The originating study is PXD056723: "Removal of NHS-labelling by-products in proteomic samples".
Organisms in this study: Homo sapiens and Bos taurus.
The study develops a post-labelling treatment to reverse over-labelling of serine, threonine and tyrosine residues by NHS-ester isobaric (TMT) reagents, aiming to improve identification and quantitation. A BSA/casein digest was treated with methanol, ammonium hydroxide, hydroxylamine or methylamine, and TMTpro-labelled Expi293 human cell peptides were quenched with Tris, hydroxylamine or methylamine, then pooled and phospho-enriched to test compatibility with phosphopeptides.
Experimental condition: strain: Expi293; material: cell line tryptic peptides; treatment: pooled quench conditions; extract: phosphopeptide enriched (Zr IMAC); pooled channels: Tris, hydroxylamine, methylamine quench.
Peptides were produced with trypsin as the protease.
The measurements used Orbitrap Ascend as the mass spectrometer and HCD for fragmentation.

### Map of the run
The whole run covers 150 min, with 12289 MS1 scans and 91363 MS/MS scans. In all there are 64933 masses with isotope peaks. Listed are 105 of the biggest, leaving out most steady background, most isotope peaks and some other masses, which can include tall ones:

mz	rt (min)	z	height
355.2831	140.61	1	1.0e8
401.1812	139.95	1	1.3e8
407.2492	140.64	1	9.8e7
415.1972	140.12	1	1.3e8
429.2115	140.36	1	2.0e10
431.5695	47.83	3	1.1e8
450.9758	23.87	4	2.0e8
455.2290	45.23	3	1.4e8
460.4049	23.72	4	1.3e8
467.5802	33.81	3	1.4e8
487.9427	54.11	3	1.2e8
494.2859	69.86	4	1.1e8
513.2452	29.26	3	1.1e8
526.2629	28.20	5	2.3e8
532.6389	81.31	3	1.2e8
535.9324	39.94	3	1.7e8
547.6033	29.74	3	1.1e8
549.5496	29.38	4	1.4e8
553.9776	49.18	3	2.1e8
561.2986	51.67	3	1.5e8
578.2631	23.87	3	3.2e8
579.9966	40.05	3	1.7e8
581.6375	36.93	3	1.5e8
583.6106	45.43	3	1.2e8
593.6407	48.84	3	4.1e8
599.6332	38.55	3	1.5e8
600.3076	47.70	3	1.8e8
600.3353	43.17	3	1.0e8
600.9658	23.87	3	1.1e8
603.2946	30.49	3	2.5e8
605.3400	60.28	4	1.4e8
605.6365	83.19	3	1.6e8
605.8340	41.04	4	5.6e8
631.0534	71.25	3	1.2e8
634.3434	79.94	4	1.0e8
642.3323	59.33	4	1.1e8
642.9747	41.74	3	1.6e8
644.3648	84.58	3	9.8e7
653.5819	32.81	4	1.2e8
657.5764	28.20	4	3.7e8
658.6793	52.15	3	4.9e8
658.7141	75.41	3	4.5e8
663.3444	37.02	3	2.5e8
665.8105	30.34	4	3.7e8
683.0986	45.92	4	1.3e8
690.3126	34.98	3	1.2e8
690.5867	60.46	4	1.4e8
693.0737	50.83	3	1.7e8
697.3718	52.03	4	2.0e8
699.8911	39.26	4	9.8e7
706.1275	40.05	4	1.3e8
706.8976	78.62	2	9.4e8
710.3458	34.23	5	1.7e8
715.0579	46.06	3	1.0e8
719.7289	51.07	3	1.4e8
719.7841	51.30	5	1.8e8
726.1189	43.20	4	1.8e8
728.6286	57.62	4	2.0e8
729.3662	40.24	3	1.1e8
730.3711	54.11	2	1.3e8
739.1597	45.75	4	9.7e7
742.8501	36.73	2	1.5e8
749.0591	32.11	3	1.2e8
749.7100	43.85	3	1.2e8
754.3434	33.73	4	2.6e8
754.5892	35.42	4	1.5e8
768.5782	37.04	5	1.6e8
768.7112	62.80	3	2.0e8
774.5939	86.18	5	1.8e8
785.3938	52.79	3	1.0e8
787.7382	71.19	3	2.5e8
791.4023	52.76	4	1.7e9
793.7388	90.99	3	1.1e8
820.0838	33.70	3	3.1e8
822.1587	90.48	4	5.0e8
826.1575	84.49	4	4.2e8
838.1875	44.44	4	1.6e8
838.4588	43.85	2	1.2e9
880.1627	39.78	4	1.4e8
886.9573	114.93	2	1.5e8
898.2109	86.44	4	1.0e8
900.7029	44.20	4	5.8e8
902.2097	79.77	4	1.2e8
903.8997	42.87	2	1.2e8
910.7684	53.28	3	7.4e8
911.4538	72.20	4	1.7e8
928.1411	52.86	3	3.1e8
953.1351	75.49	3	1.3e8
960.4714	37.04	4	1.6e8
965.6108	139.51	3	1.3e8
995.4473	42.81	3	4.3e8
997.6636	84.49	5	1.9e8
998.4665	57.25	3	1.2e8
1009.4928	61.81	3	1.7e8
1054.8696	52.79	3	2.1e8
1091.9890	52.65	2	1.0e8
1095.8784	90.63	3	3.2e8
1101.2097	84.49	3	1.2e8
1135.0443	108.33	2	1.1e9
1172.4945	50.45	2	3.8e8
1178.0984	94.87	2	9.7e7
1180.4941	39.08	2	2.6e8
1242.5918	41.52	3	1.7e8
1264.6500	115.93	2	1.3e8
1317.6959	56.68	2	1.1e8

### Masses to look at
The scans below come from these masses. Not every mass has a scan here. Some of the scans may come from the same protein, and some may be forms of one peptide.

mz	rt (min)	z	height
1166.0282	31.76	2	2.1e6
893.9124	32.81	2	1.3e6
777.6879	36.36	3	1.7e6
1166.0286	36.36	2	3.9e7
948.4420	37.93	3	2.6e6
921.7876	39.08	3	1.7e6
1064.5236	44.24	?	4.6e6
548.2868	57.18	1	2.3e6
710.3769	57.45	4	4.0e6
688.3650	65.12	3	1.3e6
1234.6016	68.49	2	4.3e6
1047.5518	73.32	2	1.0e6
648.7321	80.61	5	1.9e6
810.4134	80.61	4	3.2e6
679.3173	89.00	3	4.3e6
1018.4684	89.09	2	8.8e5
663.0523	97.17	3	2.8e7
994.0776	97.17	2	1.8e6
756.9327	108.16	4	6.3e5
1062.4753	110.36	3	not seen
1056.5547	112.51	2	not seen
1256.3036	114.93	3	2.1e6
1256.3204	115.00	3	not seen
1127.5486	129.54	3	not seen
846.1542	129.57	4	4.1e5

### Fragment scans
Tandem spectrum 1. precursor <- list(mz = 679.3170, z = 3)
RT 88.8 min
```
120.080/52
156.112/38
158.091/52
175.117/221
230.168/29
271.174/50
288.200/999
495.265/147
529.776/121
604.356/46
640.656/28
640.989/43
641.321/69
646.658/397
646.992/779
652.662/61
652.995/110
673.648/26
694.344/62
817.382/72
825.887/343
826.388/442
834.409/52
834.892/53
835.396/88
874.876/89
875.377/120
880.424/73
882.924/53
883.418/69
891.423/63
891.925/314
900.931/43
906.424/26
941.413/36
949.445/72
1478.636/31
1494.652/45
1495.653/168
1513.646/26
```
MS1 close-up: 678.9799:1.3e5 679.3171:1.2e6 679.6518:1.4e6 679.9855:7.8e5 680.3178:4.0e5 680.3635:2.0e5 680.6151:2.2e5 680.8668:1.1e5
Peptide call: [+304.2071]-GLERNDS[+79.9663]WGSFDLR
Assignment confidence: 0.99
From: FMR1-interacting protein NUFIP2 (NUFIP2, Q7Z417)
Peak annotations:
- 175.117: y1
- 288.200: y2
- 694.344: y6
- 880.424: y7
- 604.356: b3
- 495.265: b6(2+)
- 874.876: b12(2+)
- 158.091: y1-17
- 271.174: y2-17
- 949.445: y8-98
- 529.776: b7-98(2+)
- 825.887: b12-98(2+)
- 646.658: precursor-98(3+)
- 673.648: precursor-17(3+)
- 120.080: immonium F
- 646.992: precursor-98(3+)+i
- 826.388: b12-98(2+)+i
- 875.377: b12(2+)+i

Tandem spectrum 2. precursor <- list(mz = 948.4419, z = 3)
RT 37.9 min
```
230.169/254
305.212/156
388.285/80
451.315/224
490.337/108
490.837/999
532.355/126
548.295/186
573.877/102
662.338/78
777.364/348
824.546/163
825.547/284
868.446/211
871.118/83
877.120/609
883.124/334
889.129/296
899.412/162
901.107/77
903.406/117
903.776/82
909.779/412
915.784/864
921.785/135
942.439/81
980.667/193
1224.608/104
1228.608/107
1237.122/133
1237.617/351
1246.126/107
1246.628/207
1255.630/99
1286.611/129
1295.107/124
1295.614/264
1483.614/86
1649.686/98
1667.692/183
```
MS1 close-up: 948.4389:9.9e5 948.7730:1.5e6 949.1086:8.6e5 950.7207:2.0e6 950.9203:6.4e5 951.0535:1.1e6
Peptide call: [+304.2071]-GADNDGS[+79.9663]GSESGYTT[+79.9663]PK[+304.2071]K[+304.2071]
Assignment confidence: 0.45
Other candidates: [+304.2071]-GADNDGSGS[+79.9663]ESGYTT[+79.9663]PK[+304.2071]K[+304.2071] (0.20); [+304.2071]-GADNDGSGSES[+79.9663]GYTT[+79.9663]PK[+304.2071]K[+304.2071] (0.10)
Too few site-determining ions to place the modification firmly.
From: FMR1-interacting protein NUFIP2 (NUFIP2, Q7Z417), if the peptide is right
Peak annotations, taking the likeliest candidate:
- 451.315: y1
- 980.667: y3
- 490.837: y3(2+)
- 548.295: b3
- 662.338: b4
- 777.364: b5
- 532.355: y4-98(2+)
- 903.406: b7-98
- 1483.614: b13-98
- 915.784: precursor-98(3+)
- 942.439: precursor-18(3+)
- 305.212: cleaved tag

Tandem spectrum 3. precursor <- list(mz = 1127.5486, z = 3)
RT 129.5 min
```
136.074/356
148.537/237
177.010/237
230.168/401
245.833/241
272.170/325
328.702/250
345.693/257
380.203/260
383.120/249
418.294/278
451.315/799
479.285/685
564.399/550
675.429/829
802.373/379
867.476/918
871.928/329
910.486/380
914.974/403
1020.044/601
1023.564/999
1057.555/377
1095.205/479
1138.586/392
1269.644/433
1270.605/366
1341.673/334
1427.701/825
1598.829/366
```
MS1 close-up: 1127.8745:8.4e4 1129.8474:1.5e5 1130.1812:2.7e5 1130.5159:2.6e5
Peptide call: [+304.2071]-RNDS[+79.9663]IYEASSLYGISAMDGVPFTLHPR
Assignment confidence: 0.85
From: Multivesicular body subunit 12A (MVB12A, Q96EY5)
Peak annotations:
- 272.170: y2
- 867.476: y7
- 1023.564: y9
- 1138.586: y10
- 1427.701: y13
- 345.693: b3(2+)
- 380.203: b4-98(2+)
- 871.928: b13-98(2+)
- 136.074: immonium Y

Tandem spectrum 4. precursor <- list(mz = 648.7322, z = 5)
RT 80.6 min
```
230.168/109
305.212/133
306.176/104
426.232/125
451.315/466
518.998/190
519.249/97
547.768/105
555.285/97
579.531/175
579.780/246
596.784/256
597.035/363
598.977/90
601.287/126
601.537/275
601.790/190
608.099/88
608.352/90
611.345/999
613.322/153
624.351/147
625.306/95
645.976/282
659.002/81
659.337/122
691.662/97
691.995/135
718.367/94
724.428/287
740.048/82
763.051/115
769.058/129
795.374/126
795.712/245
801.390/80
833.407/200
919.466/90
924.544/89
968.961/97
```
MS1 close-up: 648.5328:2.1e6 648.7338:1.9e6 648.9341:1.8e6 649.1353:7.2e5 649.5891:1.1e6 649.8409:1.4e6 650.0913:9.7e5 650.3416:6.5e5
Peptide call: [+304.2071]-RK[+304.2071]TSDANET[+79.9663]EDHLESLIC[+57.0215]K[+304.2071] picked at isotope +1
Assignment confidence: 0.40
Other candidates: [+304.2071]-RK[+304.2071]TS[+79.9663]DANETEDHLESLIC[+57.0215]K[+304.2071] picked at isotope +1 (0.35); [+304.2071]-RK[+304.2071]T[+79.9663]SDANETEDHLESLIC[+57.0215]K[+304.2071] picked at isotope +1 (0.10)
Too few site-determining ions to place the modification firmly.
From: Nuclear cap-binding protein subunit 1 (NCBP1, Q09161)
Peak annotations, taking the likeliest candidate:
- 451.315: y1
- 611.345: y2
- 306.176: y2(2+)
- 724.428: y3
- 924.544: y5
- 645.976: b11(3+)
- 691.662: b12(3+)
- 919.466: b11-98(2+)
- 305.212: cleaved tag
- 691.995: b12(3+)+i

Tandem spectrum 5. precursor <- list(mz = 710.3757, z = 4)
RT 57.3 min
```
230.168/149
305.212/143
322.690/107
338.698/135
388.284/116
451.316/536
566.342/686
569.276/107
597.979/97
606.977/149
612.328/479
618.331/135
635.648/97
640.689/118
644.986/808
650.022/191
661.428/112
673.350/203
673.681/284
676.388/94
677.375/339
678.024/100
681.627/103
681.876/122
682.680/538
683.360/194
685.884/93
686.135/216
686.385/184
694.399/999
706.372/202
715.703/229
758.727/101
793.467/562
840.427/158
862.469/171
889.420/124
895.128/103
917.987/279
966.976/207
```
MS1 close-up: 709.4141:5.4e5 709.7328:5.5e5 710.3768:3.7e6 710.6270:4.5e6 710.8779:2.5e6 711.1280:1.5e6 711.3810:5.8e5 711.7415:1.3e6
Peptide call: [+304.2071]-RNS[+79.9663]AK[+304.2071]GC[+57.0215]ENLNIVQDK[+304.2071]
Assignment confidence: 0.50
Other candidates: [+304.2071]-RNS[+79.9663]AK[+304.2071]GC[+57.0215]ENLNLVQDK[+304.2071] (0.50)
These differ only by I and L, which have the same mass.
From: FMR1-interacting protein NUFIP2 (NUFIP2, Q7Z417)
Peak annotations, taking the likeliest candidate:
- 451.316: y1
- 566.342: y2
- 694.399: y3
- 793.467: y4
- 569.276: b9(3+)
- 606.977: b10(3+)
- 966.976: b11(2+)
- 644.986: b11(3+)
- 682.680: b12(3+)
- 715.703: b13(3+)
- 676.388: y3-18
- 677.375: y3-17
- 338.698: y3-18(2+)
- 322.690: b3-98(2+)
- 917.987: b11-98(2+)
- 685.884: precursor-98(4+)
- 305.212: cleaved tag
- 686.135: precursor-98(4+)+i
- 686.385: precursor-98(4+)+2i

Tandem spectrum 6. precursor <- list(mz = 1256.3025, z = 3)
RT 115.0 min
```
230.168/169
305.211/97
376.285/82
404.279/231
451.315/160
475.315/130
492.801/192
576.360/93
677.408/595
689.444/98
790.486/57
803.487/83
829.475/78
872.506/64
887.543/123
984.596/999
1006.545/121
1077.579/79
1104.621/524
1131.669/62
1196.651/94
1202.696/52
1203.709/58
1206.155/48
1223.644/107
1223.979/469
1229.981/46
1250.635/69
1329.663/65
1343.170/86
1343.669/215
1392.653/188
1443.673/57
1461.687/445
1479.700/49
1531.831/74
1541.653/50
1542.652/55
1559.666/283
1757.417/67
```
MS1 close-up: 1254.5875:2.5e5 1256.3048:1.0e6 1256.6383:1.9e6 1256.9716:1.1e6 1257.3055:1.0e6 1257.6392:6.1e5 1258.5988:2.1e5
Peptide call: [+304.2071]-VATLNS[+79.9663]EEESDPPTYK[+304.2071]DAFPPLPEK[+304.2071]
Assignment confidence: 0.85
Other candidates: [+304.2071]-VATLNSEEES[+79.9663]DPPTYK[+304.2071]DAFPPLPEK[+304.2071] (0.15)
Too few site-determining ions to place the modification firmly.
From: Vigilin (HDLBP, Q00341)
Peak annotations, taking the likeliest candidate:
- 451.315: y1
- 677.408: y3
- 790.486: y4
- 887.543: y5
- 984.596: y6
- 492.801: y6(2+)
- 1131.669: y7
- 1202.696: y8
- 1104.621: y14(2+)
- 404.279: b1
- 475.315: b2
- 576.360: b3
- 689.444: b4
- 803.487: b5
- 1559.666: b11
- 1196.651: y16-18(2+)
- 872.506: b6-98
- 1461.687: b11-98
- 1541.653: b11-18
- 1343.170: b19-98(2+)
- 376.285: a1
- 1223.644: precursor-98(3+)
- 1250.635: precursor-17(3+)
- 1006.545: PPTYK[+304.2071]D internal
- 305.211: cleaved tag
- 1203.709: y8+i
- 1343.669: b19-98(2+)+i
- 1542.652: b11-18+i

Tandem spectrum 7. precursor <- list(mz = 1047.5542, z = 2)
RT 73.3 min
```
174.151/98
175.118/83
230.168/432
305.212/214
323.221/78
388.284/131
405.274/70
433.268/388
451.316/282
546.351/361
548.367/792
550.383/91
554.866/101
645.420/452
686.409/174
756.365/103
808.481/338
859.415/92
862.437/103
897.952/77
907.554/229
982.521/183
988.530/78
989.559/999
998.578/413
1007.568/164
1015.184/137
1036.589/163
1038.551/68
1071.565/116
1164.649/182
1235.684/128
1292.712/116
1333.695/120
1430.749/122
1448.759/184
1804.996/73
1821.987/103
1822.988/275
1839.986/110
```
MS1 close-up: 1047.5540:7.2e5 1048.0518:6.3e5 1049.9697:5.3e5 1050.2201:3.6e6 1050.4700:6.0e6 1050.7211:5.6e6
Peptide call: [+304.2071]-QLVYVEQAGSS[+79.9663]PK[+304.2071]
Assignment confidence: 0.95
Other candidates: [+304.2071]-QLVYVEQAGS[+79.9663]SPK[+304.2071] (0.05)
Too few site-determining ions to place the modification firmly.
From: Rho GTPase-activating protein 39 (ARHGAP39, Q9C0H5)
Peak annotations, taking the likeliest candidate:
- 451.316: y1
- 548.367: y2
- 859.415: y5
- 433.268: b1
- 546.351: b2
- 645.420: b3
- 808.481: b4
- 907.554: b5
- 1036.589: b6
- 1164.649: b7
- 1235.684: b8
- 1292.712: b9
- 1448.759: b11-98
- 405.274: a1
- 1038.551: precursor-18(2+)
- 305.212: cleaved tag

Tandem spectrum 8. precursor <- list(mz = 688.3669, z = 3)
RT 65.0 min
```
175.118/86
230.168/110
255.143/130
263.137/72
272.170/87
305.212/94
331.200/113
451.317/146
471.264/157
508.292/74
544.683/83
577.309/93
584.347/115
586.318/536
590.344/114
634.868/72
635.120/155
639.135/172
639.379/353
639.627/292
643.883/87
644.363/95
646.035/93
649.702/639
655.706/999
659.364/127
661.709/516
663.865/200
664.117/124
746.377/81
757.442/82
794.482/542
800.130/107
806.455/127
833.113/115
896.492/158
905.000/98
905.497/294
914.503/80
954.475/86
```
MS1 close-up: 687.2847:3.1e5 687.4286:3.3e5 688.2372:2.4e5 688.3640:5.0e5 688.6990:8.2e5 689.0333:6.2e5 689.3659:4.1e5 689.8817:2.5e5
Peptide call: [+304.2071]-RAELPGSSS[+79.9663]PLLAQPR
Assignment confidence: 0.80
Other candidates: [+304.2071]-RAELPGSS[+79.9663]SPLLAQPR (0.05)
Too few site-determining ions to place the modification firmly.
From: Rho GTPase-activating protein 39 (ARHGAP39, Q9C0H5)
Peak annotations, taking the likeliest candidate:
- 175.118: y1
- 272.170: y2
- 471.264: y4
- 584.347: y5
- 794.482: y7
- 331.200: b3(2+)
- 508.292: b7(2+)
- 255.143: y2-17
- 644.363: b3-17
- 757.442: b4-17
- 586.318: b9-98(2+)
- 655.706: precursor-98(3+)
- 305.212: cleaved tag

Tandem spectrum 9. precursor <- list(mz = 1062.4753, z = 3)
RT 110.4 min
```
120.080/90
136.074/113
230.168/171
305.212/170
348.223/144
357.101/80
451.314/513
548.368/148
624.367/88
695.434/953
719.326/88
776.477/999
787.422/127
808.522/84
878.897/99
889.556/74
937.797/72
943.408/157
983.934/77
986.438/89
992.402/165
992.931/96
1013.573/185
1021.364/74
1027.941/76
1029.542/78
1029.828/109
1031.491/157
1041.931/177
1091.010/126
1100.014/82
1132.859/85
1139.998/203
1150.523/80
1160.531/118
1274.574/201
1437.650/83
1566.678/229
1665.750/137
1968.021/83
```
Peptide call: [+304.2071]-YGVYEDENYEVGS[+79.9663]DDEEIPFK[+304.2071]
Assignment confidence: 0.99
From: E3 ubiquitin-protein ligase RNF113A (RNF113A, O15541)
Peak annotations:
- 451.314: y1
- 695.434: y3
- 348.223: y3(2+)
- 808.522: y4
- 624.367: b3
- 787.422: b4
- 1031.491: b6
- 1160.531: b7
- 1274.574: b8
- 1437.650: b9
- 1566.678: b10
- 1665.750: b11
- 1029.828: precursor-98(3+)
- 120.080: immonium F
- 136.074: immonium Y
- 305.212: cleaved tag

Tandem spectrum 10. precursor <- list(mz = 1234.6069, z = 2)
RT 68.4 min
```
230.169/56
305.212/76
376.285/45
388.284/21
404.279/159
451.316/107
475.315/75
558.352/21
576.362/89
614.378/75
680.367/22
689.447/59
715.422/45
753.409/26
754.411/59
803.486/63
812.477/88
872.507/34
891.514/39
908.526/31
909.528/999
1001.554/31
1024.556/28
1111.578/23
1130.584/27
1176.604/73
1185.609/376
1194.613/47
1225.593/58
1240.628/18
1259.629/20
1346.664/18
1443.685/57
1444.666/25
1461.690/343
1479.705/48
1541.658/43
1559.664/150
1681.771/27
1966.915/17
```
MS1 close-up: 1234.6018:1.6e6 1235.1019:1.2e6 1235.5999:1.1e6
Against scan 6, this peptide measures about 1298.69 Da lighter. Recurring here: scan 6's b1, b2, b3, b4, b5, b11 and y1.
Peptide call: [+304.2071]-VATLNS[+79.9663]EEESDPPTYK[+304.2071]
Assignment confidence: 0.99
From: Vigilin (HDLBP, Q00341)
Peak annotations:
- 451.316: y1
- 614.378: y2
- 715.422: y3
- 812.477: y4
- 909.528: y5
- 1024.556: y6
- 1111.578: y7
- 1240.628: y8
- 404.279: b1
- 475.315: b2
- 576.362: b3
- 689.447: b4
- 803.486: b5
- 1559.664: b11
- 891.514: y5-18
- 1681.771: y12-98
- 558.352: b3-18
- 872.507: b6-98
- 1001.554: b7-98
- 1130.584: b8-98
- 1259.629: b9-98
- 1346.664: b10-98
- 1461.690: b11-98
- 1541.658: b11-18
- 376.285: a1
- 1185.609: precursor-98(2+)
- 1225.593: precursor-18(2+)
- 305.212: cleaved tag

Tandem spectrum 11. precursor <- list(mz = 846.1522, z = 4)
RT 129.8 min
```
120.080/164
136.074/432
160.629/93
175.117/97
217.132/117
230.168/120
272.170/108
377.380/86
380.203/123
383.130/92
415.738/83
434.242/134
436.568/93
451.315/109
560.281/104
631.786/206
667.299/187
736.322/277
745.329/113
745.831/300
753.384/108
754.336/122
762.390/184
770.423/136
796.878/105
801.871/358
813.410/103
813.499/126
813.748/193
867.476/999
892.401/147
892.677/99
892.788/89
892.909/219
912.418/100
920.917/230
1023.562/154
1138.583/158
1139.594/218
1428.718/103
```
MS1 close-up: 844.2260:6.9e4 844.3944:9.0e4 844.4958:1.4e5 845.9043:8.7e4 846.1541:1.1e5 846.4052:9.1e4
Peptide call: [+304.2071]-RNDS[+79.9663]IYEASSLYGISAMDGVPFTLHPR picked at isotope +1
Assignment confidence: 0.65
Other candidates: [+304.2071]-RNDSIY[+79.9663]EASSLYGISAMDGVPFTLHPR picked at isotope +1 (0.25)
Too few site-determining ions to place the modification firmly.
From: Multivesicular body subunit 12A (MVB12A, Q96EY5)
Peak annotations, taking the likeliest candidate:
- 175.117: y1
- 272.170: y2
- 770.423: y6
- 867.476: y7
- 434.242: y7(2+)
- 1023.562: y9
- 1138.583: y10
- 380.203: y10(3+)
- 631.786: b7(2+)
- 667.299: b8(2+)
- 754.336: b10(2+)
- 892.401: b12(2+)
- 920.917: b13(2+)
- 762.390: y14-17(2+)
- 745.329: b10-18(2+)
- 745.831: b10-17(2+)
- 801.871: b11-18(2+)
- 120.080: immonium F
- 136.074: immonium Y
- 892.909: b12(2+)+i
- 1139.594: y10+i

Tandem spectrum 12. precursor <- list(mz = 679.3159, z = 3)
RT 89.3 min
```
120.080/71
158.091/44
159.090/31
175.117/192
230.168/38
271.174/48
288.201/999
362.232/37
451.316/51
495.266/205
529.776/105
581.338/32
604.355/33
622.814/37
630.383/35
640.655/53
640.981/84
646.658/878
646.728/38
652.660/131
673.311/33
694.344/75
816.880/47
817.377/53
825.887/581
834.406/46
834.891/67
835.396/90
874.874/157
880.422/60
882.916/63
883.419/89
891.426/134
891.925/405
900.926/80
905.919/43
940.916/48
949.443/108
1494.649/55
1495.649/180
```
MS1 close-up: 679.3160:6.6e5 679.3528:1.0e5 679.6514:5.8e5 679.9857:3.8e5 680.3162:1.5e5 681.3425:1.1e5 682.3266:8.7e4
Same precursor as scan 1 and at about the same time. Recurring here: that scan's b3, b6(2+), b12(2+), y1, y2, y6 and y7.
Peptide call: [+304.2071]-GLERNDS[+79.9663]WGSFDLR
Assignment confidence: 0.99
From: FMR1-interacting protein NUFIP2 (NUFIP2, Q7Z417)
Peak annotations:
- 175.117: y1
- 288.201: y2
- 694.344: y6
- 880.422: y7
- 362.232: b1
- 604.355: b3
- 495.266: b6(2+)
- 874.874: b12(2+)
- 158.091: y1-17
- 271.174: y2-17
- 949.443: y8-98
- 529.776: b7-98(2+)
- 622.814: b8-98(2+)
- 825.887: b12-98(2+)
- 646.658: precursor-98(3+)
- 673.311: precursor-18(3+)
- 120.080: immonium F
- 159.090: immonium W

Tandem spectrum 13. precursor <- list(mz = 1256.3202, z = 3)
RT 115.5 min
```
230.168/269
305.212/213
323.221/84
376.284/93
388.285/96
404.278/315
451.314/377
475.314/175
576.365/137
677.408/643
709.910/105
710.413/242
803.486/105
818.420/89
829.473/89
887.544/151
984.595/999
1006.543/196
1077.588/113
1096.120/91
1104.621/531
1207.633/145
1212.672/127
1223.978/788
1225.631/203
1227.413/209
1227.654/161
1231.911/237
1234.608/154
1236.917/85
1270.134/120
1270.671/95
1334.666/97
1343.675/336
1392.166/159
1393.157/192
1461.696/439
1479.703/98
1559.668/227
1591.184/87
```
Same precursor as scan 6 and at about the same time. The peaks in common include that scan's b3, b5, b11, y1, y3, y5, y6 and y14(2+).
Peptide call: [+304.2071]-VATLNS[+79.9663]EEESDPPTYK[+304.2071]DAFPPLPEK[+304.2071]
Assignment confidence: 0.75
Other candidates: [+304.2071]-VATLNSEEES[+79.9663]DPPTYK[+304.2071]DAFPPLPEK[+304.2071] (0.10)
Too few site-determining ions to place the modification firmly.
From: Vigilin (HDLBP, Q00341)
Peak annotations, taking the likeliest candidate:
- 451.314: y1
- 677.408: y3
- 887.544: y5
- 984.595: y6
- 1104.621: y14(2+)
- 404.278: b1
- 475.314: b2
- 576.365: b3
- 803.486: b5
- 1559.668: b11
- 1392.166: b19(2+)
- 1461.696: b11-98
- 376.284: a1
- 1006.543: PPTYK[+304.2071]D internal
- 305.212: cleaved tag

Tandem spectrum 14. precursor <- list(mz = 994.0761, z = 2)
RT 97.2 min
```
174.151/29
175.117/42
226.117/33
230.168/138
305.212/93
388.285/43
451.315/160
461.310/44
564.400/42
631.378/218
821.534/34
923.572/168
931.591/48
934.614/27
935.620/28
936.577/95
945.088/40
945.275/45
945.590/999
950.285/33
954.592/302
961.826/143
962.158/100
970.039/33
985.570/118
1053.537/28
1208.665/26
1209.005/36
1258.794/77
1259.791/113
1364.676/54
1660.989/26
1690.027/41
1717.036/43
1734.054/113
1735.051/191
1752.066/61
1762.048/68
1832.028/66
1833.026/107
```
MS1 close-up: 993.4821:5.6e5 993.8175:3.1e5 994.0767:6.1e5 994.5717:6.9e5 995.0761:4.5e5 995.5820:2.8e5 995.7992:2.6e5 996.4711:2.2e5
Peptide call: [+304.2071]-RTS[+79.9663]PQVLGSILK[+304.2071]
Assignment confidence: 0.95
From: FMR1-interacting protein NUFIP2 (NUFIP2, Q7Z417)
Peak annotations:
- 451.315: y1
- 564.400: y2
- 821.534: y5
- 934.614: y6
- 1258.794: y9
- 461.310: b1
- 1053.537: b6
- 631.378: b3-98
- 945.088: precursor-98(2+)
- 985.570: precursor-17(2+)
- 305.212: cleaved tag
- 935.620: y6+i
- 1259.791: y9+i

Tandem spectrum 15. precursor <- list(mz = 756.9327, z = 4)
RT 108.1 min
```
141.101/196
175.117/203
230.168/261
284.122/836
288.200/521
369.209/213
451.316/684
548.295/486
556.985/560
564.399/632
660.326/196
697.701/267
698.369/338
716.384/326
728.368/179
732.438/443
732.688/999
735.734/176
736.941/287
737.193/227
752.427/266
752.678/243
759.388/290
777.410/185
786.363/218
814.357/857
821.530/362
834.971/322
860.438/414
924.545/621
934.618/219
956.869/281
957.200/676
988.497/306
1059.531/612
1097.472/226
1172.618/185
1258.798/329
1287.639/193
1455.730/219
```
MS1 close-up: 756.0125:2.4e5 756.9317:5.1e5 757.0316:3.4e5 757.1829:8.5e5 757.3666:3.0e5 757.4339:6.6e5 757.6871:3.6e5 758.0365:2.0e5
Against scan 14, the neutral mass is about 1037.56 Da heavier. Shared peaks include that scan's y1, y2, y5, y6 and y9.
Peptide call: [+304.2071]-AYELEK[+304.2071]RTS[+79.9663]PQVLGSILK[+304.2071]
Assignment confidence: 0.75
Other candidates: [+304.2071]-AY[+79.9663]ELEK[+304.2071]RTSPQVLGSILK[+304.2071] (0.10); [+304.2071]-AYELEK[+304.2071]RT[+79.9663]SPQVLGSILK[+304.2071] (0.05)
Too few site-determining ions to place the modification firmly.
From: FMR1-interacting protein NUFIP2 (NUFIP2, Q7Z417)
Peak annotations, taking the likeliest candidate:
- 451.316: y1
- 564.399: y2
- 821.530: y5
- 934.618: y6
- 1258.798: y9
- 697.701: b12(3+)
- 834.971: b9-98(2+)
- 732.438: precursor-98(4+)
- 752.427: precursor-18(4+)
- 752.678: precursor-17(4+)
- 732.688: precursor-98(4+)+i

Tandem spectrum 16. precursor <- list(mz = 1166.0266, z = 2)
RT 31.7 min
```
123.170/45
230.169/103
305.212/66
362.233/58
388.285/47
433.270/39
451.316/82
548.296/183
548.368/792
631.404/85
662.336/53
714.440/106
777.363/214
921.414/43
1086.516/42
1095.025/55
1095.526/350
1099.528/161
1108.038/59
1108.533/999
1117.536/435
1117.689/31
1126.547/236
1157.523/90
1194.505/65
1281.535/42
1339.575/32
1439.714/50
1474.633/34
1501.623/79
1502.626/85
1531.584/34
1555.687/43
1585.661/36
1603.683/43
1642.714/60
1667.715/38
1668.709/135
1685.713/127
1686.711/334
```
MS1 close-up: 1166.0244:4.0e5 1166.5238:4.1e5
Peptide call: [+304.2071]-GADNDGSGSESGYTT[+79.9663]PK[+304.2071]
Assignment confidence: 0.98
From: FMR1-interacting protein NUFIP2 (NUFIP2, Q7Z417)
Peak annotations:
- 451.316: y1
- 548.368: y2
- 362.233: b1
- 433.270: b2
- 548.296: b3
- 662.336: b4
- 777.363: b5
- 921.414: b7
- 1194.505: b10
- 1281.535: b11
- 1501.623: b13
- 631.404: y3-98
- 1685.713: b15-98
- 305.212: cleaved tag
- 1502.626: b13+i

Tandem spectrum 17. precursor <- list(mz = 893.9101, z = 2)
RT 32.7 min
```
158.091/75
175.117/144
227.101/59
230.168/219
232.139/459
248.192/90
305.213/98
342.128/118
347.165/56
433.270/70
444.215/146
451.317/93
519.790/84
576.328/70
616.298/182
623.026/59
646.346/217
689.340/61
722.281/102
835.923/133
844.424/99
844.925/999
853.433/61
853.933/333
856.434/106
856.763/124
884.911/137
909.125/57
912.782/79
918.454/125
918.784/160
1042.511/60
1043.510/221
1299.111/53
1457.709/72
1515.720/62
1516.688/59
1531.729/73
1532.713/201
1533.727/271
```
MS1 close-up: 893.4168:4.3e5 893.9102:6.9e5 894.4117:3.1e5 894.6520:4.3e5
Peptide call: [+304.2071]-GPDGS[+79.9663]NRGFAPDGR
Assignment confidence: 0.75
From: Gem-associated protein 7 (GEMIN7, Q17QA0, Bos taurus), if the peptide is right
Peak annotations:
- 175.117: y1
- 232.139: y2
- 347.165: y3
- 444.215: y4
- 158.091: y1-17
- 1457.709: b12-98
- 844.925: precursor-98(2+)
- 884.911: precursor-18(2+)
- 305.213: cleaved tag

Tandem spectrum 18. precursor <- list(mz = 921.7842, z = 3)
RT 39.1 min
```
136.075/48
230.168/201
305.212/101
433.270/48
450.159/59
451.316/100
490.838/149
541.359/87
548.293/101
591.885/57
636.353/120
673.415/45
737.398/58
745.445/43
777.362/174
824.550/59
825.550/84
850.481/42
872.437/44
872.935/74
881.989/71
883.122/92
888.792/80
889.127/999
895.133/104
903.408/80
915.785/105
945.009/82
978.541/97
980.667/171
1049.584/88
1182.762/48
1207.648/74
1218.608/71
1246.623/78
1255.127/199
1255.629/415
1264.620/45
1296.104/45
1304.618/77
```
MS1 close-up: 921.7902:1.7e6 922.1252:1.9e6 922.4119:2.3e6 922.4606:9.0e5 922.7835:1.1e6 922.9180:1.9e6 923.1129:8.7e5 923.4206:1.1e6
Compared with scan 16, the neutral mass is about 432.29 Da heavier. Recurring here: scan 16's b2, b3, b5 and y1. Moved by the same mass: scan 16's y2 to 980.667 (y3 here).
Peptide call: [+304.2071]-GADNDGS[+79.9663]GSESGYTTPK[+304.2071]K[+304.2071]
Assignment confidence: 0.95
From: FMR1-interacting protein NUFIP2 (NUFIP2, Q7Z417)
Peak annotations:
- 451.316: y1
- 980.667: y3
- 490.838: y3(2+)
- 541.359: y4(2+)
- 1182.762: y5
- 591.885: y5(2+)
- 673.415: y6(2+)
- 745.445: y8(2+)
- 881.989: y11(2+)
- 433.270: b2
- 548.293: b3
- 777.362: b5
- 945.009: y13-98(2+)
- 903.408: b7-98
- 889.127: precursor-98(3+)
- 915.785: precursor-18(3+)
- 136.075: immonium Y
- 305.212: cleaved tag

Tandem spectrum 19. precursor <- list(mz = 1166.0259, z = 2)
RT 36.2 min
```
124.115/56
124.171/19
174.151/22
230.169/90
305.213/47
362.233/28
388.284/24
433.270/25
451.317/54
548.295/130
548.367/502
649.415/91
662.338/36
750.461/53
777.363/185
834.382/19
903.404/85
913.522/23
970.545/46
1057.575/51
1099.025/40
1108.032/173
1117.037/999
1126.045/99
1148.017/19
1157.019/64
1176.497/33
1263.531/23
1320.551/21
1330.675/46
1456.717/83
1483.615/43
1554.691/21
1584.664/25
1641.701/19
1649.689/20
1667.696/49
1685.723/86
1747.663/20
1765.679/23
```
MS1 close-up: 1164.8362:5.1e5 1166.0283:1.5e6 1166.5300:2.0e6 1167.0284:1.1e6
The same precursor as scan 16, but 4 min later. A modification may sit on another residue here, which would move the fragments between the two sites. Shared peaks include scan 16's b1, b2, b3, b4, b5, y1 and y2.
Peptide call: [+304.2071]-GADNDGS[+79.9663]GSESGYTTPK[+304.2071]
Assignment confidence: 0.95
From: FMR1-interacting protein NUFIP2 (NUFIP2, Q7Z417)
Peak annotations:
- 451.317: y1
- 548.367: y2
- 649.415: y3
- 750.461: y4
- 913.522: y5
- 970.545: y6
- 1057.575: y7
- 1330.675: y10
- 1554.691: y12
- 362.233: b1
- 433.270: b2
- 548.295: b3
- 662.338: b4
- 777.363: b5
- 834.382: b6
- 1456.717: y12-98
- 903.404: b7-98
- 1176.497: b10-98
- 1263.531: b11-98
- 1320.551: b12-98
- 1483.615: b13-98
- 1584.664: b14-98
- 1765.679: b15-18
- 1117.037: precursor-98(2+)
- 1157.019: precursor-18(2+)
- 305.213: cleaved tag

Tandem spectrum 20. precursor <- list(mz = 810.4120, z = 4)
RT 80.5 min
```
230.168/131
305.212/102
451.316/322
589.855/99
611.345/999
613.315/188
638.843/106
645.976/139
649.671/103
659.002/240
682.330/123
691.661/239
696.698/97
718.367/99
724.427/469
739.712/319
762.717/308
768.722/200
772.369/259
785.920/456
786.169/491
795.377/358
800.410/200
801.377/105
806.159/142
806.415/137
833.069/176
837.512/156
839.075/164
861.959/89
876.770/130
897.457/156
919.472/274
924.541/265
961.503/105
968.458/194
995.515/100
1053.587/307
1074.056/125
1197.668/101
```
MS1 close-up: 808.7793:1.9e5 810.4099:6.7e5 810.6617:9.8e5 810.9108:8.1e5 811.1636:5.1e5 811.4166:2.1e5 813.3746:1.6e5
Peptide call: [+304.2071]-RK[+304.2071]TS[+79.9663]DANETEDHLESLIC[+57.0215]K[+304.2071]
Assignment confidence: 0.65
Other candidates: [+304.2071]-RK[+304.2071]T[+79.9663]SDANETEDHLESLIC[+57.0215]K[+304.2071] (0.30)
Too few site-determining ions to place the modification firmly.
From: Nuclear cap-binding protein subunit 1 (NCBP1, Q09161)
Peak annotations, taking the likeliest candidate:
- 451.316: y1
- 611.345: y2
- 724.427: y3
- 837.512: y4
- 924.541: y5
- 1053.587: y6
- 638.843: b5(2+)
- 968.458: b11(2+)
- 645.976: b11(3+)
- 691.661: b12(3+)
- 772.369: b14(3+)
- 801.377: b15(3+)
- 839.075: b16(3+)
- 876.770: b17(3+)
- 589.855: b5-98(2+)
- 861.959: b10-98(2+)
- 919.472: b11-98(2+)
- 785.920: precursor-98(4+)
- 806.159: precursor-17(4+)
- 305.212: cleaved tag
- 786.169: precursor-98(4+)+i
- 806.415: precursor-17(4+)+i

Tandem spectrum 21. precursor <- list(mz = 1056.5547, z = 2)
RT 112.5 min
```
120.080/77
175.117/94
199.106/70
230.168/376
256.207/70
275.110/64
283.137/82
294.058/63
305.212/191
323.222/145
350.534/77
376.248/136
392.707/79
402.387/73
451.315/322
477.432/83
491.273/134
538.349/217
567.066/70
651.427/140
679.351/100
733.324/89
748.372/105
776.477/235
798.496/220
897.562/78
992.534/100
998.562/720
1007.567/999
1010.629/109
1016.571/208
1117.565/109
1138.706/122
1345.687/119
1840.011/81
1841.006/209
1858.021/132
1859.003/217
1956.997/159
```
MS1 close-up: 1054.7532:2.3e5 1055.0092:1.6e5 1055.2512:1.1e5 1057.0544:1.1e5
Peptide call: [+304.2071]-ADTSS[+79.9663]QGALVFLSK[+304.2071]
Assignment confidence: 0.95
From: FMR1-interacting protein NUFIP2 (NUFIP2, Q7Z417)
Peak annotations:
- 451.315: y1
- 538.349: y2
- 651.427: y3
- 798.496: y4
- 897.562: y5
- 1138.706: y8
- 376.248: b1
- 491.273: b2
- 679.351: b4
- 748.372: b5-98
- 1117.565: b9-98
- 1007.567: precursor-98(2+)
- 120.080: immonium F
- 305.212: cleaved tag

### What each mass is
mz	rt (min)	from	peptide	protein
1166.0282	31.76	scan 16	[+304.2071]-GADNDGSGSESGYTT[+79.9663]PK[+304.2071]	NUFIP2
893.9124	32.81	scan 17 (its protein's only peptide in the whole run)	[+304.2071]-GPDGS[+79.9663]NRGFAPDGR (uncertain)	GEMIN7, if the peptide is right (rests on one peptide)
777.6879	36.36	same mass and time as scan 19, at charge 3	[+304.2071]-GADNDGS[+79.9663]GSESGYTTPK[+304.2071]	NUFIP2
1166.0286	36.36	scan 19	[+304.2071]-GADNDGS[+79.9663]GSESGYTTPK[+304.2071]	NUFIP2
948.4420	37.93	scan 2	[+304.2071]-GADNDGS[+79.9663]GSESGYTT[+79.9663]PK[+304.2071]K[+304.2071] (only a guess)	NUFIP2, if the peptide is right
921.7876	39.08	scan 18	[+304.2071]-GADNDGS[+79.9663]GSESGYTTPK[+304.2071]K[+304.2071]	NUFIP2
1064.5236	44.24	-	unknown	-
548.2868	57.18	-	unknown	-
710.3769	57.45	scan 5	[+304.2071]-RNS[+79.9663]AK[+304.2071]GC[+57.0215]ENLNIVQDK[+304.2071] (I or L uncertain)	NUFIP2
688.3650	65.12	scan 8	[+304.2071]-RAELPGSSS[+79.9663]PLLAQPR (site uncertain)	ARHGAP39
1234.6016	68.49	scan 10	[+304.2071]-VATLNS[+79.9663]EEESDPPTYK[+304.2071]	HDLBP
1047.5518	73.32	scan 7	[+304.2071]-QLVYVEQAGSS[+79.9663]PK[+304.2071] (site uncertain)	ARHGAP39
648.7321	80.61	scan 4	[+304.2071]-RK[+304.2071]TSDANET[+79.9663]EDHLESLIC[+57.0215]K[+304.2071] picked at isotope +1 (site uncertain)	NCBP1
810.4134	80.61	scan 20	[+304.2071]-RK[+304.2071]TS[+79.9663]DANETEDHLESLIC[+57.0215]K[+304.2071] (site uncertain)	NCBP1
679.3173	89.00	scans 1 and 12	[+304.2071]-GLERNDS[+79.9663]WGSFDLR	NUFIP2
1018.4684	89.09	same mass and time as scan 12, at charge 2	[+304.2071]-GLERNDS[+79.9663]WGSFDLR	NUFIP2
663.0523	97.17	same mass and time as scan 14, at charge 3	[+304.2071]-RTS[+79.9663]PQVLGSILK[+304.2071]	NUFIP2
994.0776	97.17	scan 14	[+304.2071]-RTS[+79.9663]PQVLGSILK[+304.2071]	NUFIP2
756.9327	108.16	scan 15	[+304.2071]-AYELEK[+304.2071]RTS[+79.9663]PQVLGSILK[+304.2071] (site uncertain)	NUFIP2
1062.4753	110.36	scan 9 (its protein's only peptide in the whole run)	[+304.2071]-YGVYEDENYEVGS[+79.9663]DDEEIPFK[+304.2071]	RNF113A (rests on one peptide)
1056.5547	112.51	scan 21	[+304.2071]-ADTSS[+79.9663]QGALVFLSK[+304.2071]	NUFIP2
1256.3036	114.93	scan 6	[+304.2071]-VATLNS[+79.9663]EEESDPPTYK[+304.2071]DAFPPLPEK[+304.2071] (site uncertain)	HDLBP
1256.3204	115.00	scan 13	[+304.2071]-VATLNS[+79.9663]EEESDPPTYK[+304.2071]DAFPPLPEK[+304.2071] (site uncertain)	HDLBP
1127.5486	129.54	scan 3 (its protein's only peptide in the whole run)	[+304.2071]-RNDS[+79.9663]IYEASSLYGISAMDGVPFTLHPR	MVB12A (rests on one peptide)
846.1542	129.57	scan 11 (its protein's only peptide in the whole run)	[+304.2071]-RNDS[+79.9663]IYEASSLYGISAMDGVPFTLHPR picked at isotope +1 (site uncertain)	MVB12A (rests on one peptide)

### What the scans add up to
- Scans 1, 5, 12, 14, 15, 16, 18, 19 and 21: 7 peptides of FMR1-interacting protein NUFIP2 (NUFIP2, Q7Z417). These scans cover residues 206-223, 228-243, 564-581, 604-617 and 646-659 of its 695 residues. Scan 2 may belong here too.
- Scans 6, 10 and 13: 2 peptides of Vigilin (HDLBP, Q00341). These scans cover residues 26-50 of its 1268 residues.
- Scans 7 and 8: 2 peptides of Rho GTPase-activating protein 39 (ARHGAP39, Q9C0H5). These scans cover residues 278-293 and 397-409 of its 1083 residues.